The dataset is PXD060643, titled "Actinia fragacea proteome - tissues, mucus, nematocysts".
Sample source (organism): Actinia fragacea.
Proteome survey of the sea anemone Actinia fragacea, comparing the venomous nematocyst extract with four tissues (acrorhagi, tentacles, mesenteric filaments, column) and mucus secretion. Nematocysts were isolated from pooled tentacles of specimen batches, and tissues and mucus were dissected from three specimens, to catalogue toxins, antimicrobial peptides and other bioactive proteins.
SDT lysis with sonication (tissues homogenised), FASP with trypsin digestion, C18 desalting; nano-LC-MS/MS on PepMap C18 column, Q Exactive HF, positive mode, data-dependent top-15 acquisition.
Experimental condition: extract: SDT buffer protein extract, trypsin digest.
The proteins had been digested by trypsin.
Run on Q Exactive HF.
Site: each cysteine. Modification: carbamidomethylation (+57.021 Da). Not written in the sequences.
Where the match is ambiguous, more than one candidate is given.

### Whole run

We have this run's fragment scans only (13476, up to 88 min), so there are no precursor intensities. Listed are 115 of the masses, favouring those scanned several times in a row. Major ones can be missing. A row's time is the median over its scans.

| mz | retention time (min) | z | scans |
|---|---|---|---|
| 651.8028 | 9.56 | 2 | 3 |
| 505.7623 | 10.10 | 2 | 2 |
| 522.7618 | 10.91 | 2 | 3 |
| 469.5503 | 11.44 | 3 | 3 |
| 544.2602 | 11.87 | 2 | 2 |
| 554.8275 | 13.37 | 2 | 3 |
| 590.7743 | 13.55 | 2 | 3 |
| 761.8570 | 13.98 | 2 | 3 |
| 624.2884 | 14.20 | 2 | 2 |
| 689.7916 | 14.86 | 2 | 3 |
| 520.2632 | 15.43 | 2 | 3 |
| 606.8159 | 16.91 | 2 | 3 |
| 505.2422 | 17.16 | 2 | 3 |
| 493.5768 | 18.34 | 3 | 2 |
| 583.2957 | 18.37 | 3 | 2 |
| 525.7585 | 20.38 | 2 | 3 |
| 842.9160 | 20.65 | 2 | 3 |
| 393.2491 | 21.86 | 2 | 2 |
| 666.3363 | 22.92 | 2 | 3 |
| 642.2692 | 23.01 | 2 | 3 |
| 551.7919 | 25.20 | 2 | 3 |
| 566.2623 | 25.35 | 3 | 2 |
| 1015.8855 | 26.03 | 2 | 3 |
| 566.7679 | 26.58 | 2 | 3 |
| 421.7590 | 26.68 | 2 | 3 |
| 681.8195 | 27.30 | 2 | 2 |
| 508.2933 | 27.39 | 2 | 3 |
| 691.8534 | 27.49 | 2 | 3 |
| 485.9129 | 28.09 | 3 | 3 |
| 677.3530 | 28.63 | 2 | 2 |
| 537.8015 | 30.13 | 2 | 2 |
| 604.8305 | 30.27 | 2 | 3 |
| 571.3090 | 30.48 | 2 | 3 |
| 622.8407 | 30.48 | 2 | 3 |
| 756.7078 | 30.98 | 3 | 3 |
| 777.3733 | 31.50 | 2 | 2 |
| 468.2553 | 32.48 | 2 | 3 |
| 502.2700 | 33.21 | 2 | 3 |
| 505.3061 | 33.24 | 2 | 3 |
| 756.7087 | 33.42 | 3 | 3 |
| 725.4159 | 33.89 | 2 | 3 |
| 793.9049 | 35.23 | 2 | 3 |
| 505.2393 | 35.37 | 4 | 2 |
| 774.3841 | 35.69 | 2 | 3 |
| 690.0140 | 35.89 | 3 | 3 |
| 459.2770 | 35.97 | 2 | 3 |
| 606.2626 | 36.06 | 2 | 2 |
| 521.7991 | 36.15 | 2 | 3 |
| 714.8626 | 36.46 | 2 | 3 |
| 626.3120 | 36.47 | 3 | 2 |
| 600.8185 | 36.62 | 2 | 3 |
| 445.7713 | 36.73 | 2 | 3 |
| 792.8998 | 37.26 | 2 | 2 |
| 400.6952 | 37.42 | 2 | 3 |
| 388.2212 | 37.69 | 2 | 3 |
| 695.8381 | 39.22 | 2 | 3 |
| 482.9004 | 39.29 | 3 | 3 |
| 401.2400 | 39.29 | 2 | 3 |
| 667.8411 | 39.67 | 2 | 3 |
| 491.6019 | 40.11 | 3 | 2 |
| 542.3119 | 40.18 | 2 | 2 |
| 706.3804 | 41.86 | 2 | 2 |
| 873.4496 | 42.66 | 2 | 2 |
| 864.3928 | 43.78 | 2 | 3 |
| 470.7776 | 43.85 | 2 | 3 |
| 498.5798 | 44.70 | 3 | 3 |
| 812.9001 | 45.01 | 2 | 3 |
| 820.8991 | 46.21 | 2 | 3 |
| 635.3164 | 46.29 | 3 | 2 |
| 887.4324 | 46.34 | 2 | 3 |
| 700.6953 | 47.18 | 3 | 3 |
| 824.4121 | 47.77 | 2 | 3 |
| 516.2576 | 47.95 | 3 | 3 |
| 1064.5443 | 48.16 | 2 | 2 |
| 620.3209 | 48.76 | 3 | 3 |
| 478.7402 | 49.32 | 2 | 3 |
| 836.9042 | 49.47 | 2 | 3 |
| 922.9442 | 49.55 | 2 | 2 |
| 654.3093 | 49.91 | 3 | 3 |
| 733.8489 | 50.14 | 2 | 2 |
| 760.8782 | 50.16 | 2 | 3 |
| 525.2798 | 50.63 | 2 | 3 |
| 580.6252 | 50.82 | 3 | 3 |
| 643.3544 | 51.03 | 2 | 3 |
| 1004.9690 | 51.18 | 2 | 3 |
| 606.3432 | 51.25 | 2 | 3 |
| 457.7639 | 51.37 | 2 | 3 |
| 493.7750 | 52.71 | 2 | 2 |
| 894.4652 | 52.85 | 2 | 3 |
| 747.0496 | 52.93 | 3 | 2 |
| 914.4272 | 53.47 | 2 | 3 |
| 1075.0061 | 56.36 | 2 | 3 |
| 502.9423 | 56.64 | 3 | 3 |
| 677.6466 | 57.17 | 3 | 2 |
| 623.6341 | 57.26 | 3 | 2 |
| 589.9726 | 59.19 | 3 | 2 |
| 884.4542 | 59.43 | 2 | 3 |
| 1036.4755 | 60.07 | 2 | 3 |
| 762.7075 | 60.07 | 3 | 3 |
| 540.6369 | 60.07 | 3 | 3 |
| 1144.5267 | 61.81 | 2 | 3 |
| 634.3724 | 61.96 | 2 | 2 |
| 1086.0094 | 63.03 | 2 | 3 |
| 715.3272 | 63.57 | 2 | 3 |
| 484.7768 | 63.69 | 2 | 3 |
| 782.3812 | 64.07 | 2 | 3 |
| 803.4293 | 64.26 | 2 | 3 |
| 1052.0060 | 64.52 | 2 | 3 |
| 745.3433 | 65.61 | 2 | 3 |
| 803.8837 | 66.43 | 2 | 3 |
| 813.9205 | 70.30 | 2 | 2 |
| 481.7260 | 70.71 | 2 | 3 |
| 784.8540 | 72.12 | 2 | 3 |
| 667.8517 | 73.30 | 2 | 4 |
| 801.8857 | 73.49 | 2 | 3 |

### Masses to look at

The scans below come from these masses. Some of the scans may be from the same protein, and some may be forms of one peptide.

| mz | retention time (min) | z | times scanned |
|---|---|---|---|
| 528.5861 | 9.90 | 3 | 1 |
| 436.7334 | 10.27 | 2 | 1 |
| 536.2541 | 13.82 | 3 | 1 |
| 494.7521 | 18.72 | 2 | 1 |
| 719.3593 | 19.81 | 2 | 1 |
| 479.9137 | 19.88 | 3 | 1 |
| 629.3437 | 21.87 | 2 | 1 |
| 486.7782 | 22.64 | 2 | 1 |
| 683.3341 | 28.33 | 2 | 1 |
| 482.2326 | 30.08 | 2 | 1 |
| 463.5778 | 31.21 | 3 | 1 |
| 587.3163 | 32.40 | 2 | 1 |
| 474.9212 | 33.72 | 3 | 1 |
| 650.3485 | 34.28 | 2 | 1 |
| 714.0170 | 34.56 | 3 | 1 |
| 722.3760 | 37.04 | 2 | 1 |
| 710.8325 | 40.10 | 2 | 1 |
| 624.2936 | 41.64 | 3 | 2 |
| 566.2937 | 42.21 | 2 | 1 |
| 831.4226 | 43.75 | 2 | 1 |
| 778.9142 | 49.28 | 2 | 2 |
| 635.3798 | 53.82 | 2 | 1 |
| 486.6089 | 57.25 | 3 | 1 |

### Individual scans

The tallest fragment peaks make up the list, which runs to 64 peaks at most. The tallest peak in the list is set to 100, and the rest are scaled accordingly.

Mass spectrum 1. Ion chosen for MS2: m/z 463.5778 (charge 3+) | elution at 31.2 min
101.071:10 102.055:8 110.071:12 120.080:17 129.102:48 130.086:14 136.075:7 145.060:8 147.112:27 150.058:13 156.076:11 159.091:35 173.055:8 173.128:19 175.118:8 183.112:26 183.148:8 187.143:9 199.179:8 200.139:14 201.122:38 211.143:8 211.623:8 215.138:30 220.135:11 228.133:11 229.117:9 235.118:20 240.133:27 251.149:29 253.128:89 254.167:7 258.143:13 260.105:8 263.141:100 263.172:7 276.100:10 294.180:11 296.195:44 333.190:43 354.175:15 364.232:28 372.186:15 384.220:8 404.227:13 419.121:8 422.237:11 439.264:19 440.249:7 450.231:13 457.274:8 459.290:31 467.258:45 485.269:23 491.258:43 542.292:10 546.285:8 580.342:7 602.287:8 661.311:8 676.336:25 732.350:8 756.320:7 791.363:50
Peak assignments: 147.112: y1 +K, 333.190: y2 +W, 404.227: y3 +A, 491.258: y4 +S, 676.336: y6 +GQ, 791.363: y7 +D, 258.143: b2 +EK, 372.186: b3 +N, 485.269: b4 +I, 129.102: y1-H2O, 130.086: y1-NH3, 602.287: y5-NH3, 240.133: b2-H2O, 354.175: b3-H2O, 467.258: b4-H2O, 580.342: b5-H2O, 102.055: a1, 457.274: a4, 101.071: Imm-Q, 159.091: Imm-W
Top candidate: EKNILDGQSAWK (confidence 99%)
Source protein: Major antigen-like (LOC116302485, A0A6P8ILG1, Actinia tenebrosa)

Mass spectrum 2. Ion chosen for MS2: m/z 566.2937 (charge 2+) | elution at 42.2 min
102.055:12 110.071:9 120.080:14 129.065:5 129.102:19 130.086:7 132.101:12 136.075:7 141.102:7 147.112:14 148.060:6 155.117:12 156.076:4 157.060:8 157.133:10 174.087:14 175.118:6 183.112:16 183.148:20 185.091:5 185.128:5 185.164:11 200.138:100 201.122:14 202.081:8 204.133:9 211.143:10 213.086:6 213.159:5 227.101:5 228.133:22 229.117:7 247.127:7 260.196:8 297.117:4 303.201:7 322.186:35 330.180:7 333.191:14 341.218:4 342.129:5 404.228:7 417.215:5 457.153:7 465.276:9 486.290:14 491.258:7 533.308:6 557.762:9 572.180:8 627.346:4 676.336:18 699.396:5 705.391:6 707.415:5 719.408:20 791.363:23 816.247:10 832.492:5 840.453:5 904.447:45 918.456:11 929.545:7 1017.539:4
Compared with scan 1, this peptide measures about 257.14 Da lighter. The peaks in common include scan 1's y1, y2, y3, y4, y6 and y7. Shifted by that mass: scan 1's b4 to 228.133 (b2 here).
Peak assignments: 147.112: y1 +K, 333.191: y2 +W, 404.228: y3 +A, 491.258: y4 +S, 676.336: y6 +GQ, 791.363: y7 +D, 904.447: y8 +L, 1017.539: y9 +I, 228.133: b2 +NI, 341.218: b3 +L, 129.102: y1-H2O, 130.086: y1-NH3, 200.138: a2
Top candidate: NILDGQSAWK (confidence 99%)
Source protein: Major antigen-like (LOC116302485, A0A6P8ILG1, Actinia tenebrosa)

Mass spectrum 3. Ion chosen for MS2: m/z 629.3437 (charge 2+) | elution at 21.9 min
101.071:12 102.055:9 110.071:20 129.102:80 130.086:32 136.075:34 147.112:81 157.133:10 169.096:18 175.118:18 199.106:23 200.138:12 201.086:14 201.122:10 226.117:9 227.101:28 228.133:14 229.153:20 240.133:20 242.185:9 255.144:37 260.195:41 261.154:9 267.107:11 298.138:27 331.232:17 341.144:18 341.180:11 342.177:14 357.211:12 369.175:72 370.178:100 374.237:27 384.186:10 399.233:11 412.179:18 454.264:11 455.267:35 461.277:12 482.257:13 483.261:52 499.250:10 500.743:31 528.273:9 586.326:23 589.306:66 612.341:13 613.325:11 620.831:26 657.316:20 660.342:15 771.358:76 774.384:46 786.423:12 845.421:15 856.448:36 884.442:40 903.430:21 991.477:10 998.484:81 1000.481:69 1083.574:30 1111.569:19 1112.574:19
Peak assignments: 147.112: y1 +K, 260.195: y2 +L, 374.237: y3 +N, 399.233: b3 +RLE, 528.273: b4 +E, 657.316: b5 +E, 771.358: b6 +N, 884.442: b7 +I, 998.484: b8 +N, 1111.569: b9 +L, 129.102: y1-H2O, 130.086: y1-NH3, 242.185: y2-H2O, 357.211: y3-NH3, 856.448: a7, 1083.574: a9, 620.831: parent-NH3(2+), 342.177: internal NIN, 102.055: Imm-E, 1112.574: b9 13C
Top candidate: RLEEENINLK (confidence 99%)
Source protein: Major antigen-like (LOC116302485, A0A6P8ILG1, Actinia tenebrosa)

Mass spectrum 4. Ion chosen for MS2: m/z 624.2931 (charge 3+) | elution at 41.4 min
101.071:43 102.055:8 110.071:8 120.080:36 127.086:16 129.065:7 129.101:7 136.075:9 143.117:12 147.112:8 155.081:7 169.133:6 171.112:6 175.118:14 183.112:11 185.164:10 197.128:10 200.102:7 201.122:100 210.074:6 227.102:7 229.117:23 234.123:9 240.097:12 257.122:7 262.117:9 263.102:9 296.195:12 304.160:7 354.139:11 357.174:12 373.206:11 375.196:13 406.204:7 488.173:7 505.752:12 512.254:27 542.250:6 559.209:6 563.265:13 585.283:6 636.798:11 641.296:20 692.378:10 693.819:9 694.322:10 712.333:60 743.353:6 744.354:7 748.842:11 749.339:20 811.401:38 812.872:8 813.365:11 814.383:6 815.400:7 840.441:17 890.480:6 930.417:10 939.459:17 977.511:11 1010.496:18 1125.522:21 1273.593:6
Peak assignments: 175.118: y1 +R, 304.160: y2 +E, 375.196: y3 +A, 512.254: y4 +H, 641.296: y5 +E, 712.333: y6 +A, 811.401: y7 +V, 406.204: y7(2+), 939.459: y8 +Q, 1010.496: y9 +A, 505.752: y9(2+), 1125.522: y10 +D, 563.265: y10(2+), 636.798: y11(2+) +F, 693.819: y12(2+) +N, 229.117: b2 +DL, 357.174: b3 +Q, 748.842: b13(2+), 694.322: y6-H2O, 749.339: y13-NH3(2+), 812.872: y14-H2O(2+), 813.365: y14-NH3(2+), 201.122: a2, 143.117: internal VA-CO, 171.112: internal VA, 200.102: internal AQ, 234.123: internal NF-CO, 257.122: internal QQ, 262.117: internal NF, 263.102: internal FD, 101.071: Imm-Q, 102.055: Imm-E, 110.071: Imm-H, 120.080: Imm-F
Top candidate: DLQQNFDAQVAEHAER (confidence 99%)
Source protein: Major antigen-like (LOC116302485, A0A6P8ILG1, Actinia tenebrosa)

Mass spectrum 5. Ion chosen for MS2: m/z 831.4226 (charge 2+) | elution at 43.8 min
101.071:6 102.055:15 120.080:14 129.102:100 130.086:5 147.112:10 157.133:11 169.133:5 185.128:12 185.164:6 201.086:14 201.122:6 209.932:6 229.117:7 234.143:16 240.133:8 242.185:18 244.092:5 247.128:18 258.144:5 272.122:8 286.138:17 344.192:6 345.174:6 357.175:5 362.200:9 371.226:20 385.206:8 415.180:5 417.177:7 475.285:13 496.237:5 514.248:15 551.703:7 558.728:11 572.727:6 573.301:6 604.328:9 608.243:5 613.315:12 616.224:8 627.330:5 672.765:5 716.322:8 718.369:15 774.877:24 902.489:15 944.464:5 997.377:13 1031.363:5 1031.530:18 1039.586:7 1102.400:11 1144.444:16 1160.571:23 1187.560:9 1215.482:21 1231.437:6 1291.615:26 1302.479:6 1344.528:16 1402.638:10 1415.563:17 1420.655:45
Peak assignments: 147.112: y1 +K, 234.143: y2 +S, 362.200: y3 +Q, 475.285: y4 +L, 604.328: y5 +E, 718.369: y6 +N, 902.489: y8 +AL, 1031.530: y9 +E, 1160.571: y10 +E, 1291.615: y11 +M, 1420.655: y12 +E, 774.877: y13(2+) +K, 242.185: b2 +IK, 371.226: b3 +E, 944.464: b8, 1187.560: b10 +NE, 129.102: y1-H2O, 130.086: y1-NH3, 344.192: y3-H2O, 345.174: y3-NH3, 1402.638: y12-H2O, 357.175: internal LNE, 101.071: Imm-Q, 102.055: Imm-E
Top candidate: IKEMEEALNELQSK (confidence 99%)
Source protein: Major antigen-like (LOC116302485, A0A6P8ILG1, Actinia tenebrosa)

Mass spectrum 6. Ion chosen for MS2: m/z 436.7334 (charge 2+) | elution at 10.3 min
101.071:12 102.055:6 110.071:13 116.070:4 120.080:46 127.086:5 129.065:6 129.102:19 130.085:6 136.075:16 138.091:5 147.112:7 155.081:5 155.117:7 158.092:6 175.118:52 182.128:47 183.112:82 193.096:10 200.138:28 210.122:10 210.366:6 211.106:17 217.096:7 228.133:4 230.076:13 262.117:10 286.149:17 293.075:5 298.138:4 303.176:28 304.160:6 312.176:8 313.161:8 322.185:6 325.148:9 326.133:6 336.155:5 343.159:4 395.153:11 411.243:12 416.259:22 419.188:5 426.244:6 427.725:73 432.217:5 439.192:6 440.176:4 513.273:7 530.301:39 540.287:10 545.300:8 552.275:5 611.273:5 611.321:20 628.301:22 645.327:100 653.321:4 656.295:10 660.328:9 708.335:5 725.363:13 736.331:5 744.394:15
Peak assignments: 175.118: y1 +R, 303.176: y2 +Q, 416.259: y3 +L, 530.301: y4 +N, 645.327: y5 +D, 744.394: y6 +V, 228.133: b2 +QV, 343.159: b3 +D, 158.092: y1-NH3, 286.149: y2-NH3, 513.273: y4-NH3, 628.301: y5-NH3, 210.122: b2-H2O, 211.106: b2-NH3, 325.148: b3-H2O, 326.133: b3-NH3, 439.192: b4-H2O, 440.176: b4-NH3, 552.275: b5-H2O, 101.071: a1, 200.138: a2, 427.725: parent-H2O(2+), 230.076: internal DN
Top candidate: QVDNLQR (confidence 99%)
Source protein: Major antigen-like (LOC116302485, A0A6P8ILG1, Actinia tenebrosa)

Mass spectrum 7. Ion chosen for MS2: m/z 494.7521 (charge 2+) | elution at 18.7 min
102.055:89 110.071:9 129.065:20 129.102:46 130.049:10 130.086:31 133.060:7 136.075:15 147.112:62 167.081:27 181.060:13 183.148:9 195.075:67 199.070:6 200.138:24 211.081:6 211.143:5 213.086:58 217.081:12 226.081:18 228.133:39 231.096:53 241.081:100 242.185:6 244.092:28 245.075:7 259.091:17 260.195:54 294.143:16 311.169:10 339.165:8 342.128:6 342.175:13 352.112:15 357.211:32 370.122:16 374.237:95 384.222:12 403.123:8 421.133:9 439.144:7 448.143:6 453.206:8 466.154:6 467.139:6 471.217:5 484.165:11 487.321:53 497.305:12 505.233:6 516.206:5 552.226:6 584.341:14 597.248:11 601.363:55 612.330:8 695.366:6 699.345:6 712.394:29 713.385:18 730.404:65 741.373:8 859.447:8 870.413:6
Compared with scan 3, this peptide measures about 269.18 Da lighter. Shared peaks include scan 3's y1, y2 and y3. Shifted by that mass: that scan's b4 to 259.091 (b2 here).
Peak assignments: 147.112: y1 +K, 260.195: y2 +L, 374.237: y3 +N, 487.321: y4 +I, 601.363: y5 +N, 730.404: y6 +E, 859.447: y7 +E, 259.091: b2 +EE, 129.102: y1-H2O, 130.086: y1-NH3, 242.185: y2-H2O, 357.211: y3-NH3, 584.341: y5-NH3, 712.394: y6-H2O, 713.385: y6-NH3, 241.081: b2-H2O, 370.122: b3-H2O, 484.165: b4-H2O, 597.248: b5-H2O, 102.055: a1, 231.096: a2, 200.138: internal NI-CO, 226.081: internal EN-H2O, 228.133: internal NI, 244.092: internal EN, 342.175: internal NIN, 471.217: internal ENIN
Top candidate: EEENINLK (confidence 99%)
Source protein: Major antigen-like (LOC116302485, A0A6P8ILG1, Actinia tenebrosa)

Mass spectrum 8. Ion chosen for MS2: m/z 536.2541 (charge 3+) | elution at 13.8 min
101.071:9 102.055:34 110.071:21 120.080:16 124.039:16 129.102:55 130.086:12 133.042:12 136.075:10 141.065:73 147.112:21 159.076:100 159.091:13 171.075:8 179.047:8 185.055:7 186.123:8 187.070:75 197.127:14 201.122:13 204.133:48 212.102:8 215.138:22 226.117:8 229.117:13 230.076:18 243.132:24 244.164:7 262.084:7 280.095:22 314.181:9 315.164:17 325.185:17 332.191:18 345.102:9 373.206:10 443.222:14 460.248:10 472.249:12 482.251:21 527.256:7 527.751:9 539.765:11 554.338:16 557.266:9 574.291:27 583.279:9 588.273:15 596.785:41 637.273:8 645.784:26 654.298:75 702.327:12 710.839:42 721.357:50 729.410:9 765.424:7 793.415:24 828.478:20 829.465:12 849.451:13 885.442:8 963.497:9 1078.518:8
Peak assignments: 147.112: y1 +K, 204.133: y2 +G, 332.191: y3 +Q, 460.248: y4 +Q, 574.291: y5 +N, 721.357: y6 +F, 849.451: y7 +K, 963.497: y8 +N, 482.251: y8(2+), 1078.518: y9 +D, 539.765: y9(2+), 596.785: y10(2+) +N, 654.298: y11(2+) +D, 710.839: y12(2+) +I, 187.070: b2 +GE, 129.102: y1-H2O, 130.086: y1-NH3, 186.123: y2-H2O, 314.181: y3-H2O, 315.164: y3-NH3, 443.222: y4-NH3, 557.266: y5-NH3, 588.273: y10-NH3(2+), 645.784: y11-NH3(2+), 702.327: y12-NH3(2+), 159.076: a2, 201.122: internal ID-CO, 215.138: internal EI-CO, 229.117: internal ID, 230.076: internal DN, 243.132: internal EI, 345.102: internal DND, 101.071: Imm-Q, 102.055: Imm-E, 120.080: Imm-F
Top candidate: GEIDNDNKFNQQGK (confidence 99%)
Source protein: Major antigen-like (LOC116302485, A0A6P8ILG1, Actinia tenebrosa)

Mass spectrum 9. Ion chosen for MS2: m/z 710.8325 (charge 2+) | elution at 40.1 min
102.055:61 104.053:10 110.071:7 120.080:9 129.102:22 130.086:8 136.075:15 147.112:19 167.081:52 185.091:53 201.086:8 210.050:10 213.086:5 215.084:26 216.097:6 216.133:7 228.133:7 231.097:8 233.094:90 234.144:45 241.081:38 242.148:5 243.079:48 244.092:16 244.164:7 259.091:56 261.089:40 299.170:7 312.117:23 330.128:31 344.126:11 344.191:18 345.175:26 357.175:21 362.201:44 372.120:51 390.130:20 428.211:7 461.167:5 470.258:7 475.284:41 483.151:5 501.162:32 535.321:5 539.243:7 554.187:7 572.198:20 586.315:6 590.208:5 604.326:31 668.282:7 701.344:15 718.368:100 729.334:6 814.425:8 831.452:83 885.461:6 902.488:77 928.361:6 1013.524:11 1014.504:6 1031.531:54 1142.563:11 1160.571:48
Compared with scan 5, this peptide measures about 241.18 Da lighter. Shared peaks include that scan's y2, y3, y4, y5, y6, y8, y9 and y10.
Peak assignments: 147.112: y1 +K, 234.144: y2 +S, 362.201: y3 +Q, 475.284: y4 +L, 604.326: y5 +E, 718.368: y6 +N, 831.452: y7 +L, 902.488: y8 +A, 1031.531: y9 +E, 1160.571: y10 +E, 261.089: b2 +EM, 390.130: b3 +E, 590.208: b5 +EA, 129.102: y1-H2O, 130.086: y1-NH3, 216.133: y2-H2O, 344.191: y3-H2O, 345.175: y3-NH3, 586.315: y5-H2O, 701.344: y6-NH3, 814.425: y7-NH3, 885.461: y8-NH3, 1013.524: y9-H2O, 1014.504: y9-NH3, 1142.563: y10-H2O, 243.079: b2-H2O, 372.120: b3-H2O, 501.162: b4-H2O, 572.198: b5-H2O, 928.361: b8-H2O, 102.055: a1, 233.094: a2, 201.086: internal EA, 216.097: internal QS, 228.133: internal LN, 231.097: internal EE-CO, 241.081: internal EE-H2O, 242.148: internal LQ, 244.092: internal NE, 259.091: internal EE, 299.170: internal ALN, 312.117: internal EEA-H2O, 330.128: internal EEA, 357.175: internal LNE, 428.211: internal EALN, 461.167: internal MEEA, 470.258: internal LNEL, 104.053: Imm-M
Top candidate: EMEEALNELQSK (confidence 99%)
Source protein: Major antigen-like (LOC116302485, A0A6P8ILG1, Actinia tenebrosa)

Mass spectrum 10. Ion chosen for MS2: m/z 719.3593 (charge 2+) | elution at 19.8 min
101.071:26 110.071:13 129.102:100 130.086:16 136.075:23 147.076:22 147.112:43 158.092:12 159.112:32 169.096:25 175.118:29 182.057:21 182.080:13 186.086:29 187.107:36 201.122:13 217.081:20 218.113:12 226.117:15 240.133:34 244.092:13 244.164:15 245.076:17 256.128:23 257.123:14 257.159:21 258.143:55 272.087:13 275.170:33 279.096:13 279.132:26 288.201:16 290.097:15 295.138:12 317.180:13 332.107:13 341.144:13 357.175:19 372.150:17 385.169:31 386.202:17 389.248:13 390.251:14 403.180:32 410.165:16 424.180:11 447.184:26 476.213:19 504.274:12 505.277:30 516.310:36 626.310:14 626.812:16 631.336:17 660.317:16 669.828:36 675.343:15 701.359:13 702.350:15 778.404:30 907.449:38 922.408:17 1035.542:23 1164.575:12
Peak assignments: 147.112: y1 +K, 275.170: y2 +Q, 516.310: y4 +LQ, 631.336: y5 +D, 778.404: y6 +F, 907.449: y7 +E, 1035.542: y8 +K, 1164.575: y9 +E, 626.310: y10(2+) +S, 669.828: y11(2+) +S, 187.107: b2 +VS, 403.180: b4 +SE, 660.317: b6 +KE, 922.408: b8 +FD, 129.102: y1-H2O, 130.086: y1-NH3, 257.159: y2-H2O, 258.143: y2-NH3, 386.202: y3-NH3, 169.096: b2-H2O, 256.128: b3-H2O, 385.169: b4-H2O, 159.112: a2, 217.081: internal SE, 257.123: internal QQ, 357.175: internal DLQ, 101.071: Imm-Q, 626.812: y10(2+) 13C
Top candidate: VSSEKEFDLQQK (confidence 90%)
Source protein: Major antigen-like (LOC116302485, A0A6P8ILG1, Actinia tenebrosa)

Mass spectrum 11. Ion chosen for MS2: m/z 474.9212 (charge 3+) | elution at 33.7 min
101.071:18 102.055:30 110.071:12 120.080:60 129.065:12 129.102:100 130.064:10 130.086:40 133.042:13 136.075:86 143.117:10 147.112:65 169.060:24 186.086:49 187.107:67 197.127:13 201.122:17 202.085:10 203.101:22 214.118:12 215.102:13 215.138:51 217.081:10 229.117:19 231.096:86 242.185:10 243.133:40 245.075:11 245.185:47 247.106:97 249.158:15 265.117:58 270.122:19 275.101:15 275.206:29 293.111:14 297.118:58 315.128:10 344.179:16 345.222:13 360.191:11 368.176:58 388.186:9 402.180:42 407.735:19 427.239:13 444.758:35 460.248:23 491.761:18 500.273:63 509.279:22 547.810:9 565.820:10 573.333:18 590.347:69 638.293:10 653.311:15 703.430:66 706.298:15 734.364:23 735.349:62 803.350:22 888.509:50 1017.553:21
Peak assignments: 147.112: y1 +K, 275.206: y2 +K, 590.347: y5 +DSL, 703.430: y6 +L, 888.509: y8 +GQ, 444.758: y8(2+), 1017.553: y9 +E, 509.279: y9(2+), 565.820: y10(2+) +I, 293.111: b2 +EY, 129.102: y1-H2O, 130.086: y1-NH3, 407.735: y7-NH3(2+), 500.273: y9-H2O(2+), 275.101: b2-H2O, 388.186: b3-H2O, 102.055: a1, 265.117: a2, 297.118: internal EGQ-H2O, 315.128: internal EGQ, 101.071: Imm-Q, 136.075: Imm-Y
Top candidate: EYIEGQLDSLKK (confidence 99%)
Source protein: Major antigen-like (LOC116302485, A0A6P8ILG1, Actinia tenebrosa)

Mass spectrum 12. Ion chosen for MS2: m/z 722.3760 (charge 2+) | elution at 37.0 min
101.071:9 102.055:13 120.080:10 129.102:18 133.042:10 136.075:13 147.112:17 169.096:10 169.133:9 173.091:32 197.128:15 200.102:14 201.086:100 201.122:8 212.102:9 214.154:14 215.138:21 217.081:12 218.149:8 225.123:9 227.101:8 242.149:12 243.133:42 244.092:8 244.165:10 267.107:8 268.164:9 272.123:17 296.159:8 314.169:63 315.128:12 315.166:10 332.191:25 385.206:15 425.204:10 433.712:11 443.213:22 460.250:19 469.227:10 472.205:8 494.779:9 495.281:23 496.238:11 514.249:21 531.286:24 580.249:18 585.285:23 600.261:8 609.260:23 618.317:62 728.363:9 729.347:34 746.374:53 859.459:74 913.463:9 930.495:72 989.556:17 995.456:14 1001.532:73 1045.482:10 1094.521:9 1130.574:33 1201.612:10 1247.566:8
Peak assignments: 147.112: y1 +K, 218.149: y2 +A, 332.191: y3 +N, 460.250: y4 +Q, 531.286: y5 +A, 618.317: y6 +S, 746.374: y7 +Q, 859.459: y8 +L, 930.495: y9 +A, 1001.532: y10 +A, 1130.574: y11 +E, 201.086: b2 +AE, 314.169: b3 +L, 443.213: b4 +E, 514.249: b5 +A, 585.285: b6 +A, 913.463: b9 +LQS, 129.102: y1-H2O, 201.122: y2-NH3, 315.166: y3-NH3, 728.363: y7-H2O, 729.347: y7-NH3, 296.159: b3-H2O, 425.204: b4-H2O, 496.238: b5-H2O, 173.091: a2, 200.102: internal AQ, 214.154: internal LQ-CO, 215.138: internal EL-CO, 225.123: internal EL-H2O, 242.149: internal LQ, 243.133: internal EL, 272.123: internal EAA, 385.206: internal LEAA, 101.071: Imm-Q, 102.055: Imm-E
Top candidate: AELEAALQSAQNAK (confidence 99%)
Source protein: Major antigen-like (LOC116302485, A0A6P8ILG1, Actinia tenebrosa)

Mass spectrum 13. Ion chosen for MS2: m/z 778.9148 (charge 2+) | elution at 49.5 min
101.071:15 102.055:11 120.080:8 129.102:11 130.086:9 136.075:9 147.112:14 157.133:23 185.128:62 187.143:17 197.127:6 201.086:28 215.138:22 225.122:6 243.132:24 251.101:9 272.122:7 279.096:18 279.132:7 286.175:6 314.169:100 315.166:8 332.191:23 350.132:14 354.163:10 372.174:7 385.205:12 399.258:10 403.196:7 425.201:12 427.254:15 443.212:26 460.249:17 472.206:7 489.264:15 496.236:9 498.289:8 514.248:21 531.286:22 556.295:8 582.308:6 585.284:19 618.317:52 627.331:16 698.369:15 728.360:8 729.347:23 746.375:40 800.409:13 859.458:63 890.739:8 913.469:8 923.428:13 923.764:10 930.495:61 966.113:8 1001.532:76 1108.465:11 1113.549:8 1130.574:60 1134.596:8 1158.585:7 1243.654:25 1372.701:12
Compared with scan 12, the neutral mass is about 113.08 Da heavier. The peaks in common include that scan's y4, y5, y6, y7, y8, y9, y10 and y11. Moved by the same mass: scan 12's b2 to 314.169 (b3 here), b3 to 427.254 (b4 here), b4 to 556.295 (b5 here), b5 to 627.331 (b6 here), b6 to 698.369 (b7 here).
Peak assignments: 147.112: y1 +K, 332.191: y3 +NA, 460.249: y4 +Q, 531.286: y5 +A, 618.317: y6 +S, 746.375: y7 +Q, 859.458: y8 +L, 930.495: y9 +A, 1001.532: y10 +A, 1130.574: y11 +E, 1243.654: y12 +L, 1372.701: y13 +E, 185.128: b2 +IA, 314.169: b3 +E, 427.254: b4 +L, 556.295: b5 +E, 627.331: b6 +A, 698.369: b7 +A, 129.102: y1-H2O, 130.086: y1-NH3, 315.166: y3-NH3, 728.360: y7-H2O, 729.347: y7-NH3, 913.469: y9-NH3, 1113.549: y11-NH3, 157.133: a2, 286.175: a3, 399.258: a4, 201.086: internal AE, 215.138: internal EL-CO, 225.122: internal EL-H2O, 243.132: internal EL, 272.122: internal EAA, 354.163: internal ELE-H2O, 372.174: internal ELE, 385.205: internal LEAA, 443.212: internal AELE, 101.071: Imm-Q, 102.055: Imm-E
Top candidate: IAELEAALQSAQNAK (confidence 99%)
Source protein: Major antigen-like (LOC116302485, A0A6P8ILG1, Actinia tenebrosa)

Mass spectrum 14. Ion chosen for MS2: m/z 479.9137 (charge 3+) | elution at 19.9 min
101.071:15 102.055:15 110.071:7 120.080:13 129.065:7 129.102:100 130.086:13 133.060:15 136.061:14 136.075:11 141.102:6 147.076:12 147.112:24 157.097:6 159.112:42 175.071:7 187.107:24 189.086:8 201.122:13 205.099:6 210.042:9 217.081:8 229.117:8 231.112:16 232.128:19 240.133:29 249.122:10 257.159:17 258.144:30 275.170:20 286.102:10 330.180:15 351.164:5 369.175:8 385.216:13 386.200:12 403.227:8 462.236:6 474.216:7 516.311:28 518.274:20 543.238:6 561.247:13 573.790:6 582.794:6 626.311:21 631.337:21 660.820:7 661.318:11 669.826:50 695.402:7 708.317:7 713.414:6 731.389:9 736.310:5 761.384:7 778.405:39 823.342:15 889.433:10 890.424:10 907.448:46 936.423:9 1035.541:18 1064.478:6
Same neutral mass as scan 10, in a different charge state and at about the same time. Shared peaks include scan 10's y2, y4, y5, y6, y7, y8, y10(2+) and y11(2+).
Peak assignments: 147.112: y1 +K, 275.170: y2 +Q, 403.227: y3 +Q, 516.311: y4 +L, 631.337: y5 +D, 778.405: y6 +F, 907.448: y7 +E, 1035.541: y8 +K, 518.274: y8(2+), 582.794: y9(2+) +E, 626.311: y10(2+) +S, 669.826: y11(2+) +S, 187.107: b2 +VS, 129.102: y1-H2O, 130.086: y1-NH3, 257.159: y2-H2O, 258.144: y2-NH3, 385.216: y3-H2O, 386.200: y3-NH3, 761.384: y6-NH3, 889.433: y7-H2O, 890.424: y7-NH3, 573.790: y9-H2O(2+), 660.820: y11-H2O(2+), 661.318: y11-NH3(2+), 159.112: a2, 147.076: internal SS-CO, 175.071: internal SS, 189.086: internal SE-CO, 201.122: internal DL-CO, 217.081: internal SE, 229.117: internal DL, 474.216: internal SEKE, 101.071: Imm-Q, 102.055: Imm-E, 120.080: Imm-F
Top candidate: VSSEKEFDLQQK (confidence 99%)
Source protein: Major antigen-like (LOC116302485, A0A6P8ILG1, Actinia tenebrosa)

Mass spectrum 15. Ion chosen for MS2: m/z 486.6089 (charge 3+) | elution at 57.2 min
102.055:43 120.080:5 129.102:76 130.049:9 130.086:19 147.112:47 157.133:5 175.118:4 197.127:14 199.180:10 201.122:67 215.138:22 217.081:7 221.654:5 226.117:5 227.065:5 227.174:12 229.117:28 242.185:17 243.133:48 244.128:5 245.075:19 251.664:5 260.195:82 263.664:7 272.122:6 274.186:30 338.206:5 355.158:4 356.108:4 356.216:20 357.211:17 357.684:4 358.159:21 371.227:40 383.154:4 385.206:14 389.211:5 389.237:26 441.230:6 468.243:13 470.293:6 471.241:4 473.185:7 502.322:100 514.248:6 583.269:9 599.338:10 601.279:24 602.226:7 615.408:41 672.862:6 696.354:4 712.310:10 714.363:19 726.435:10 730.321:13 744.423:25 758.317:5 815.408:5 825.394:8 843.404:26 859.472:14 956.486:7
Peak assignments: none
Top candidate: no confident match

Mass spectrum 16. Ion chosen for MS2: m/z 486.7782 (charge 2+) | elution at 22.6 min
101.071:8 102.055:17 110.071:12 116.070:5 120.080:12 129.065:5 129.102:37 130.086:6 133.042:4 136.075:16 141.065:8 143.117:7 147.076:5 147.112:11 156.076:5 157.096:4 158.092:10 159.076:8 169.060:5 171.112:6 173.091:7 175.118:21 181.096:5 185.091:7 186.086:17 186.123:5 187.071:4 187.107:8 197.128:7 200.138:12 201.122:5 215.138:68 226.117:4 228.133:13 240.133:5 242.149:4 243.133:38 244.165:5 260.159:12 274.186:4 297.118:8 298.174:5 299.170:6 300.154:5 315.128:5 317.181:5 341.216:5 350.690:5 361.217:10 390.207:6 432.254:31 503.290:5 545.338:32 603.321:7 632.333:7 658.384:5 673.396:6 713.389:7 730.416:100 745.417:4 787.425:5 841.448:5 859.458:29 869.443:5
Peak assignments: 175.118: y1 +R, 274.186: y2 +V, 361.217: y3 +S, 432.254: y4 +A, 545.338: y5 +L, 673.396: y6 +Q, 730.416: y7 +G, 859.458: y8 +E, 243.133: b2 +LE, 300.154: b3 +G, 158.092: y1-NH3, 713.389: y7-NH3, 841.448: y8-H2O, 215.138: a2, 141.065: internal AS-H2O, 159.076: internal AS, 169.060: internal EG-H2O, 186.086: internal GQ, 187.071: internal EG, 187.107: internal SV, 242.149: internal QL, 297.118: internal EGQ-H2O, 299.170: internal GQL, 315.128: internal EGQ, 101.071: Imm-Q, 102.055: Imm-E
Top candidate: LEGQLASVR (confidence 99%)
Source protein: Major antigen-like (LOC116302485, A0A6P8ILG1, Actinia tenebrosa)

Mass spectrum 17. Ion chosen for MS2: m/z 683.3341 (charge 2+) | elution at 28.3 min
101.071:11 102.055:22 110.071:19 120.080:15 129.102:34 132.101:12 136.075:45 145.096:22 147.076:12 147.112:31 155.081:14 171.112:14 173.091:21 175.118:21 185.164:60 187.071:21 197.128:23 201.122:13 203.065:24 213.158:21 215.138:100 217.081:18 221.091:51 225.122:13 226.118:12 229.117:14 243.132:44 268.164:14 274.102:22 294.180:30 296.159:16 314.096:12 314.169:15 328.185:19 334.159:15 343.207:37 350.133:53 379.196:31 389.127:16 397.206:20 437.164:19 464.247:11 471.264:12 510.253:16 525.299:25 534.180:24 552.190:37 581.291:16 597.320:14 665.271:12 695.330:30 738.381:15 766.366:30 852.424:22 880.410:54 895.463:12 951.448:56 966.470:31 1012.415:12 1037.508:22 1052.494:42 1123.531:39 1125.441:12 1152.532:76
Peak assignments: 147.112: y1 +K, 294.180: y2 +F, 510.253: y4 +TD, 581.291: y5 +A, 695.330: y6 +N, 766.366: y7 +A, 880.410: y8 +N, 951.448: y9 +A, 1052.494: y10 +T, 1123.531: y11 +A, 243.132: b2 +EL, 314.169: b3 +A, 129.102: y1-H2O, 225.122: b2-H2O, 296.159: b3-H2O, 397.206: b4-H2O, 102.055: a1, 215.138: a2, 120.080: Imm-F
Top candidate: ELATANANATDFK (confidence 99%)
Source protein: Major antigen-like (LOC116302485, A0A6P8ILG1, Actinia tenebrosa)

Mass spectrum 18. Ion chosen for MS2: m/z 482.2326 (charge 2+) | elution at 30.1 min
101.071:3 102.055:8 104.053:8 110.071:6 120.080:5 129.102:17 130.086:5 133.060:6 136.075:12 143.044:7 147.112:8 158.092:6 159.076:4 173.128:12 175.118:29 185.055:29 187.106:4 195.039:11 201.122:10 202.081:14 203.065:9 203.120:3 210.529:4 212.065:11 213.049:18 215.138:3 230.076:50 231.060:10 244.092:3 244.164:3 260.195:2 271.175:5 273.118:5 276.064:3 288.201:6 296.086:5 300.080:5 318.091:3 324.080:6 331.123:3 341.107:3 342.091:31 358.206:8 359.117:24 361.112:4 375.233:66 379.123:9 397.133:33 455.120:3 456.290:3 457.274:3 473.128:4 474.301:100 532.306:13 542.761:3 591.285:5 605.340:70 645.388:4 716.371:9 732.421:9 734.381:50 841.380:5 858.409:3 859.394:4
Peak assignments: 175.118: y1 +R, 288.201: y2 +L, 375.233: y3 +S, 474.301: y4 +V, 605.340: y5 +M, 734.381: y6 +E, 230.076: b2 +DN, 359.117: b3 +E, 158.092: y1-NH3, 271.175: y2-NH3, 358.206: y3-NH3, 456.290: y4-H2O, 457.274: y4-NH3, 716.371: y6-H2O, 212.065: b2-H2O, 213.049: b2-NH3, 341.107: b3-H2O, 342.091: b3-NH3, 473.128: b4-NH3, 202.081: a2, 331.123: a3, 173.128: internal SL-CO, 187.106: internal VS, 201.122: internal SL, 244.092: internal NE, 102.055: Imm-E, 104.053: Imm-M
Top candidate: DNEMVSLR (confidence 99%)
Source protein: Major antigen-like (LOC116302485, A0A6P8ILG1, Actinia tenebrosa)

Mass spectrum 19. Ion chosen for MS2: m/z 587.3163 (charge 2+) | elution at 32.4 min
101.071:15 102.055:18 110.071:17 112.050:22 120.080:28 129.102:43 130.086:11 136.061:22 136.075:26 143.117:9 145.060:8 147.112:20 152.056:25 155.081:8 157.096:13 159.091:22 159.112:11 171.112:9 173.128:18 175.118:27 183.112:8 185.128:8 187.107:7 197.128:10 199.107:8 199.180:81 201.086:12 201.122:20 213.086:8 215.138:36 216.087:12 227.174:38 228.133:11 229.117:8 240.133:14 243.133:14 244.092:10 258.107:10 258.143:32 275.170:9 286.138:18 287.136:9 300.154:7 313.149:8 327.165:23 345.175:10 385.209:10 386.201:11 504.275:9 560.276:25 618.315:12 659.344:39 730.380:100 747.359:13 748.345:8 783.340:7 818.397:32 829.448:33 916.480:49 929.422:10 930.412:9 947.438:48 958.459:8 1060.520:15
Peak assignments: 147.112: y1 +K, 275.170: y2 +Q, 504.275: y4 +TQ, 618.315: y5 +N, 747.359: y6 +E, 818.397: y7 +A, 947.438: y8 +E, 1060.520: y9 +L, 227.174: b2 +IL, 129.102: y1-H2O, 130.086: y1-NH3, 258.143: y2-NH3, 386.201: y3-NH3, 929.422: y8-H2O, 930.412: y8-NH3, 199.180: a2, 101.071: Imm-Q, 102.055: Imm-E
Top candidate: ILEAENTQQK (confidence 90%)
Source protein: Major antigen-like (LOC116302485, A0A6P8ILG1, Actinia tenebrosa)

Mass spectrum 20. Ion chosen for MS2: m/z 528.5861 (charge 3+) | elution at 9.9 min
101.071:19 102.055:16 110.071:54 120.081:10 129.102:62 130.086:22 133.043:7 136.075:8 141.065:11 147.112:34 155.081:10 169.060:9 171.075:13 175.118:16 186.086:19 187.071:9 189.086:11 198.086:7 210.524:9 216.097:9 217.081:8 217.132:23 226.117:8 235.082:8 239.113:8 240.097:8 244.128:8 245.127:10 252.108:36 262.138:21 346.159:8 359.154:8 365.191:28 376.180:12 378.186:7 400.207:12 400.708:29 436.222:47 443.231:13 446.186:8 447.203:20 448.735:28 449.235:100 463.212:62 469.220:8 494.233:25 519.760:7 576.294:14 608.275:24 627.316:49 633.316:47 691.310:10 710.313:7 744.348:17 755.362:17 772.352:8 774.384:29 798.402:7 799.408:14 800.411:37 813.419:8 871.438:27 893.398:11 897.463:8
Peak assignments: 147.112: y1 +K, 262.138: y2 +D, 376.180: y3 +N, 463.212: y4 +S, 576.294: y5 +L, 633.316: y6 +G, 252.108: b2 +NH, 365.191: b3 +L, 494.233: b4 +E, 608.275: b5 +N, 129.102: y1-H2O, 130.086: y1-NH3, 244.128: y2-H2O, 359.154: y3-NH3, 446.186: y4-NH3, 744.348: y7-NH3, 235.082: b2-NH3, 691.310: b6-H2O, 346.159: b6-H2O(2+), 710.313: b13-H2O(2+), 101.071: Imm-Q, 102.055: Imm-E, 110.071: Imm-H
Top candidate: NHLENTNQGLSNDK (confidence 99%)
Source protein: Major antigen-like (LOC116302485, A0A6P8ILG1, Actinia tenebrosa)

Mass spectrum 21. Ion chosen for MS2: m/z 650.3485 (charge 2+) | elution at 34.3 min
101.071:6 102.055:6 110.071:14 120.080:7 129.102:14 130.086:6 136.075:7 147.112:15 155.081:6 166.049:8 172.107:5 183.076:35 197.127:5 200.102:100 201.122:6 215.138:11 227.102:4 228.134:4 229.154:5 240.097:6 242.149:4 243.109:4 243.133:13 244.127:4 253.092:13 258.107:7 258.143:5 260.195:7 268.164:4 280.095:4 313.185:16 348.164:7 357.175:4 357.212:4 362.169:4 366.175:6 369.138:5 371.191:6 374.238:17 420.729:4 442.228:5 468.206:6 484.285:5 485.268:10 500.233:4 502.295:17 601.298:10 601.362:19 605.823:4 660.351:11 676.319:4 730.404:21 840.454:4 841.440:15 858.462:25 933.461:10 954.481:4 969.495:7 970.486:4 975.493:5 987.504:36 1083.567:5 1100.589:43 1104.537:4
Peak assignments: 147.112: y1 +K, 260.195: y2 +L, 374.238: y3 +N, 502.295: y4 +Q, 601.362: y5 +V, 730.404: y6 +E, 858.462: y7 +Q, 987.504: y8 +E, 1100.589: y9 +L, 200.102: b2 +AQ, 313.185: b3 +L, 442.228: b4 +E, 129.102: y1-H2O, 130.086: y1-NH3, 357.212: y3-NH3, 484.285: y4-H2O, 485.268: y4-NH3, 840.454: y7-H2O, 841.440: y7-NH3, 420.729: y7-H2O(2+), 969.495: y8-H2O, 970.486: y8-NH3, 1083.567: y9-NH3, 605.823: y10-H2O(2+), 183.076: b2-NH3, 172.107: a2, 215.138: internal LE-CO, 228.134: internal VQ, 240.097: internal EQ-H2O, 242.149: internal QL, 243.109: internal QN, 243.133: internal LE, 258.107: internal EQ, 357.175: internal QEV, 371.191: internal QLE, 500.233: internal LEQE, 101.071: Imm-Q, 102.055: Imm-E
Top candidate: AQLEQEVQNLK (confidence 99%)
Source protein: Major antigen-like (LOC116302485, A0A6P8ILG1, Actinia tenebrosa)

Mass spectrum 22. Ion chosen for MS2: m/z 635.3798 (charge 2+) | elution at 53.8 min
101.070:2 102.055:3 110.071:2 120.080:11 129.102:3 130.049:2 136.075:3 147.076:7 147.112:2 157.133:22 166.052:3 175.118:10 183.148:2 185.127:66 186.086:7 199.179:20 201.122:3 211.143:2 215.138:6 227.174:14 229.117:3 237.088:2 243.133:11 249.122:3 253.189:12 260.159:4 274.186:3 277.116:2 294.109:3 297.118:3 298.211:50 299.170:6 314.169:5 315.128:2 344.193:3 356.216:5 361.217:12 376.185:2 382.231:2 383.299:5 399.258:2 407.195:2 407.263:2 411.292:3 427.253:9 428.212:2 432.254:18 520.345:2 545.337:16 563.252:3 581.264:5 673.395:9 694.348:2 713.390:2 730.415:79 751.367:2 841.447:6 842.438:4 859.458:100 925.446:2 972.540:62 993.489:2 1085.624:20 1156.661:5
Against scan 16, the neutral mass is about 297.20 Da heavier. The peaks in common include that scan's y1, y2, y3, y4, y5, y6, y7 and y8.
Peak assignments: 175.118: y1 +R, 274.186: y2 +V, 361.217: y3 +S, 432.254: y4 +A, 545.337: y5 +L, 673.395: y6 +Q, 730.415: y7 +G, 859.458: y8 +E, 972.540: y9 +L, 1085.624: y10 +L, 1156.661: y11 +A, 185.127: b2 +LA, 298.211: b3 +L, 411.292: b4 +L, 344.193: y3-NH3, 713.390: y7-NH3, 841.447: y8-H2O, 842.438: y8-NH3, 157.133: a2, 383.299: a4, 186.086: internal GQ, 199.179: internal LL-CO, 215.138: internal LE-CO, 227.174: internal LL, 243.133: internal LE, 297.118: internal EGQ-H2O, 299.170: internal GQL, 315.128: internal EGQ, 356.216: internal LLE, 427.253: internal ALLE, 428.212: internal LEGQ, 101.070: Imm-Q, 102.055: Imm-E
Top candidate: LALLEGQLASVR (confidence 99%)
Source protein: Major antigen-like (LOC116302485, A0A6P8ILG1, Actinia tenebrosa)

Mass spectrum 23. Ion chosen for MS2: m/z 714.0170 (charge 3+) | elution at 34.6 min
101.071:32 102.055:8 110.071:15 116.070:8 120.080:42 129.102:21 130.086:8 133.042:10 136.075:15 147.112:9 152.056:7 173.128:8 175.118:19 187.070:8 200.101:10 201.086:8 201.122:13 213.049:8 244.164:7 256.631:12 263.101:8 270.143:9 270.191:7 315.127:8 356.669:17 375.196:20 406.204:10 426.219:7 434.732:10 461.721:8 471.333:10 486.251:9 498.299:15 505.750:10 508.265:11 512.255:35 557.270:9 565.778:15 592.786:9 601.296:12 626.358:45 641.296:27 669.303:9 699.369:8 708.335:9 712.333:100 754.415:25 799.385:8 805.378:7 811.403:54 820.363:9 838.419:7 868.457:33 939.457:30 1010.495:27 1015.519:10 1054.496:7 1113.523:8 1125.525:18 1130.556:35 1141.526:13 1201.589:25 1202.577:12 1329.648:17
Against scan 4, the neutral mass is about 269.17 Da heavier. Shared peaks include that scan's y5, y6, y7, y7(2+), y8, y9, y9(2+) and y10. Shifted by that mass: scan 4's b2 to 498.299 (b4 here), b3 to 626.358 (b5 here).
Peak assignments: 175.118: y1 +R, 375.196: y3 +AE, 512.255: y4 +H, 256.631: y4(2+), 641.296: y5 +E, 712.333: y6 +A, 356.669: y6(2+), 811.403: y7 +V, 406.204: y7(2+), 939.457: y8 +Q, 1010.495: y9 +A, 505.750: y9(2+), 1125.525: y10 +D, 270.191: b2 +LR, 498.299: b4 +DL, 626.358: b5 +Q, 754.415: b6 +Q, 868.457: b7 +N, 434.732: b7(2+), 1015.519: b8 +F, 508.265: b8(2+), 1130.556: b9 +D, 565.778: b9(2+), 1201.589: b10 +A, 601.296: b10(2+), 1329.648: b11 +Q, 461.721: y8-NH3(2+), 426.219: b7-NH3(2+), 1113.523: b9-NH3, 557.270: b9-NH3(2+), 592.786: b10-NH3(2+), 187.070: internal DA, 200.101: internal AQ, 201.086: internal AE, 263.101: internal FD, 315.127: internal DAQ, 101.071: Imm-Q, 102.055: Imm-E, 110.071: Imm-H, 120.080: Imm-F
Top candidate: LRDLQQNFDAQVAEHAER (confidence 90%)
Source protein: Major antigen-like (LOC116302485, A0A6P8ILG1, Actinia tenebrosa)

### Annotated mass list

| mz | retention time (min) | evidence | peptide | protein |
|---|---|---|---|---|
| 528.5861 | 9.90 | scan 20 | NHLENTNQGLSNDK | Major antigen-like (A0A6P8ILG1) |
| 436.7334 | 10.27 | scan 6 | QVDNLQR | Major antigen-like (A0A6P8ILG1) |
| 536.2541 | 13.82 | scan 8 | GEIDNDNKFNQQGK | Major antigen-like (A0A6P8ILG1) |
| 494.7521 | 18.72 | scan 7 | EEENINLK | Major antigen-like (A0A6P8ILG1) |
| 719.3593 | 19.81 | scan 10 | VSSEKEFDLQQK | Major antigen-like (A0A6P8ILG1) |
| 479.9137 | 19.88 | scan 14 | VSSEKEFDLQQK | Major antigen-like (A0A6P8ILG1) |
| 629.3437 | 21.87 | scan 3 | RLEEENINLK | Major antigen-like (A0A6P8ILG1) |
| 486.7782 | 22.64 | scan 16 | LEGQLASVR | Major antigen-like (A0A6P8ILG1) |
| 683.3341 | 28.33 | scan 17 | ELATANANATDFK | Major antigen-like (A0A6P8ILG1) |
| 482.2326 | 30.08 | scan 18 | DNEMVSLR | Major antigen-like (A0A6P8ILG1) |
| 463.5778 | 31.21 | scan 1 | EKNILDGQSAWK | Major antigen-like (A0A6P8ILG1) |
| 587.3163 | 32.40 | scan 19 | ILEAENTQQK | Major antigen-like (A0A6P8ILG1) |
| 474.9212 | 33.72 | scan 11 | EYIEGQLDSLKK | Major antigen-like (A0A6P8ILG1) |
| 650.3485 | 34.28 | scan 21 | AQLEQEVQNLK | Major antigen-like (A0A6P8ILG1) |
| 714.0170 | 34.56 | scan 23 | LRDLQQNFDAQVAEHAER | Major antigen-like (A0A6P8ILG1) |
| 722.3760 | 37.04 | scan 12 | AELEAALQSAQNAK | Major antigen-like (A0A6P8ILG1) |
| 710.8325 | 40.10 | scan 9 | EMEEALNELQSK | Major antigen-like (A0A6P8ILG1) |
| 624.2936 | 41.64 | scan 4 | DLQQNFDAQVAEHAER | Major antigen-like (A0A6P8ILG1) |
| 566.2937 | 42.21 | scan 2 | NILDGQSAWK | Major antigen-like (A0A6P8ILG1) |
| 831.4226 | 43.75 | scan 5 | IKEMEEALNELQSK | Major antigen-like (A0A6P8ILG1) |
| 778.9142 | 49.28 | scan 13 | IAELEAALQSAQNAK | Major antigen-like (A0A6P8ILG1) |
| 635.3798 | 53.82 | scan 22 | LALLEGQLASVR | Major antigen-like (A0A6P8ILG1) |
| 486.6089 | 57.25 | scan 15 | not assigned | - |

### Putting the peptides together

- Scans 1, 2, 3, 4, 5, 6, 7, 8, 9, 10, 11, 12, 13, 14, 16, 17, 18, 19, 20, 21, 22 and 23: 21 peptides of Major antigen-like (LOC116302485, A0A6P8ILG1, Actinia tenebrosa). These scans cover residues 987-996, 1090-1101, 1385-1396, 1582-1591, 1603-1614, 1937-1949, 2070-2077, 2093-2104, 2108-2121, 2137-2147, 2206-2220, 2276-2293, 2462-2475, 2640-2653 and 2719-2725 of its 2835 residues.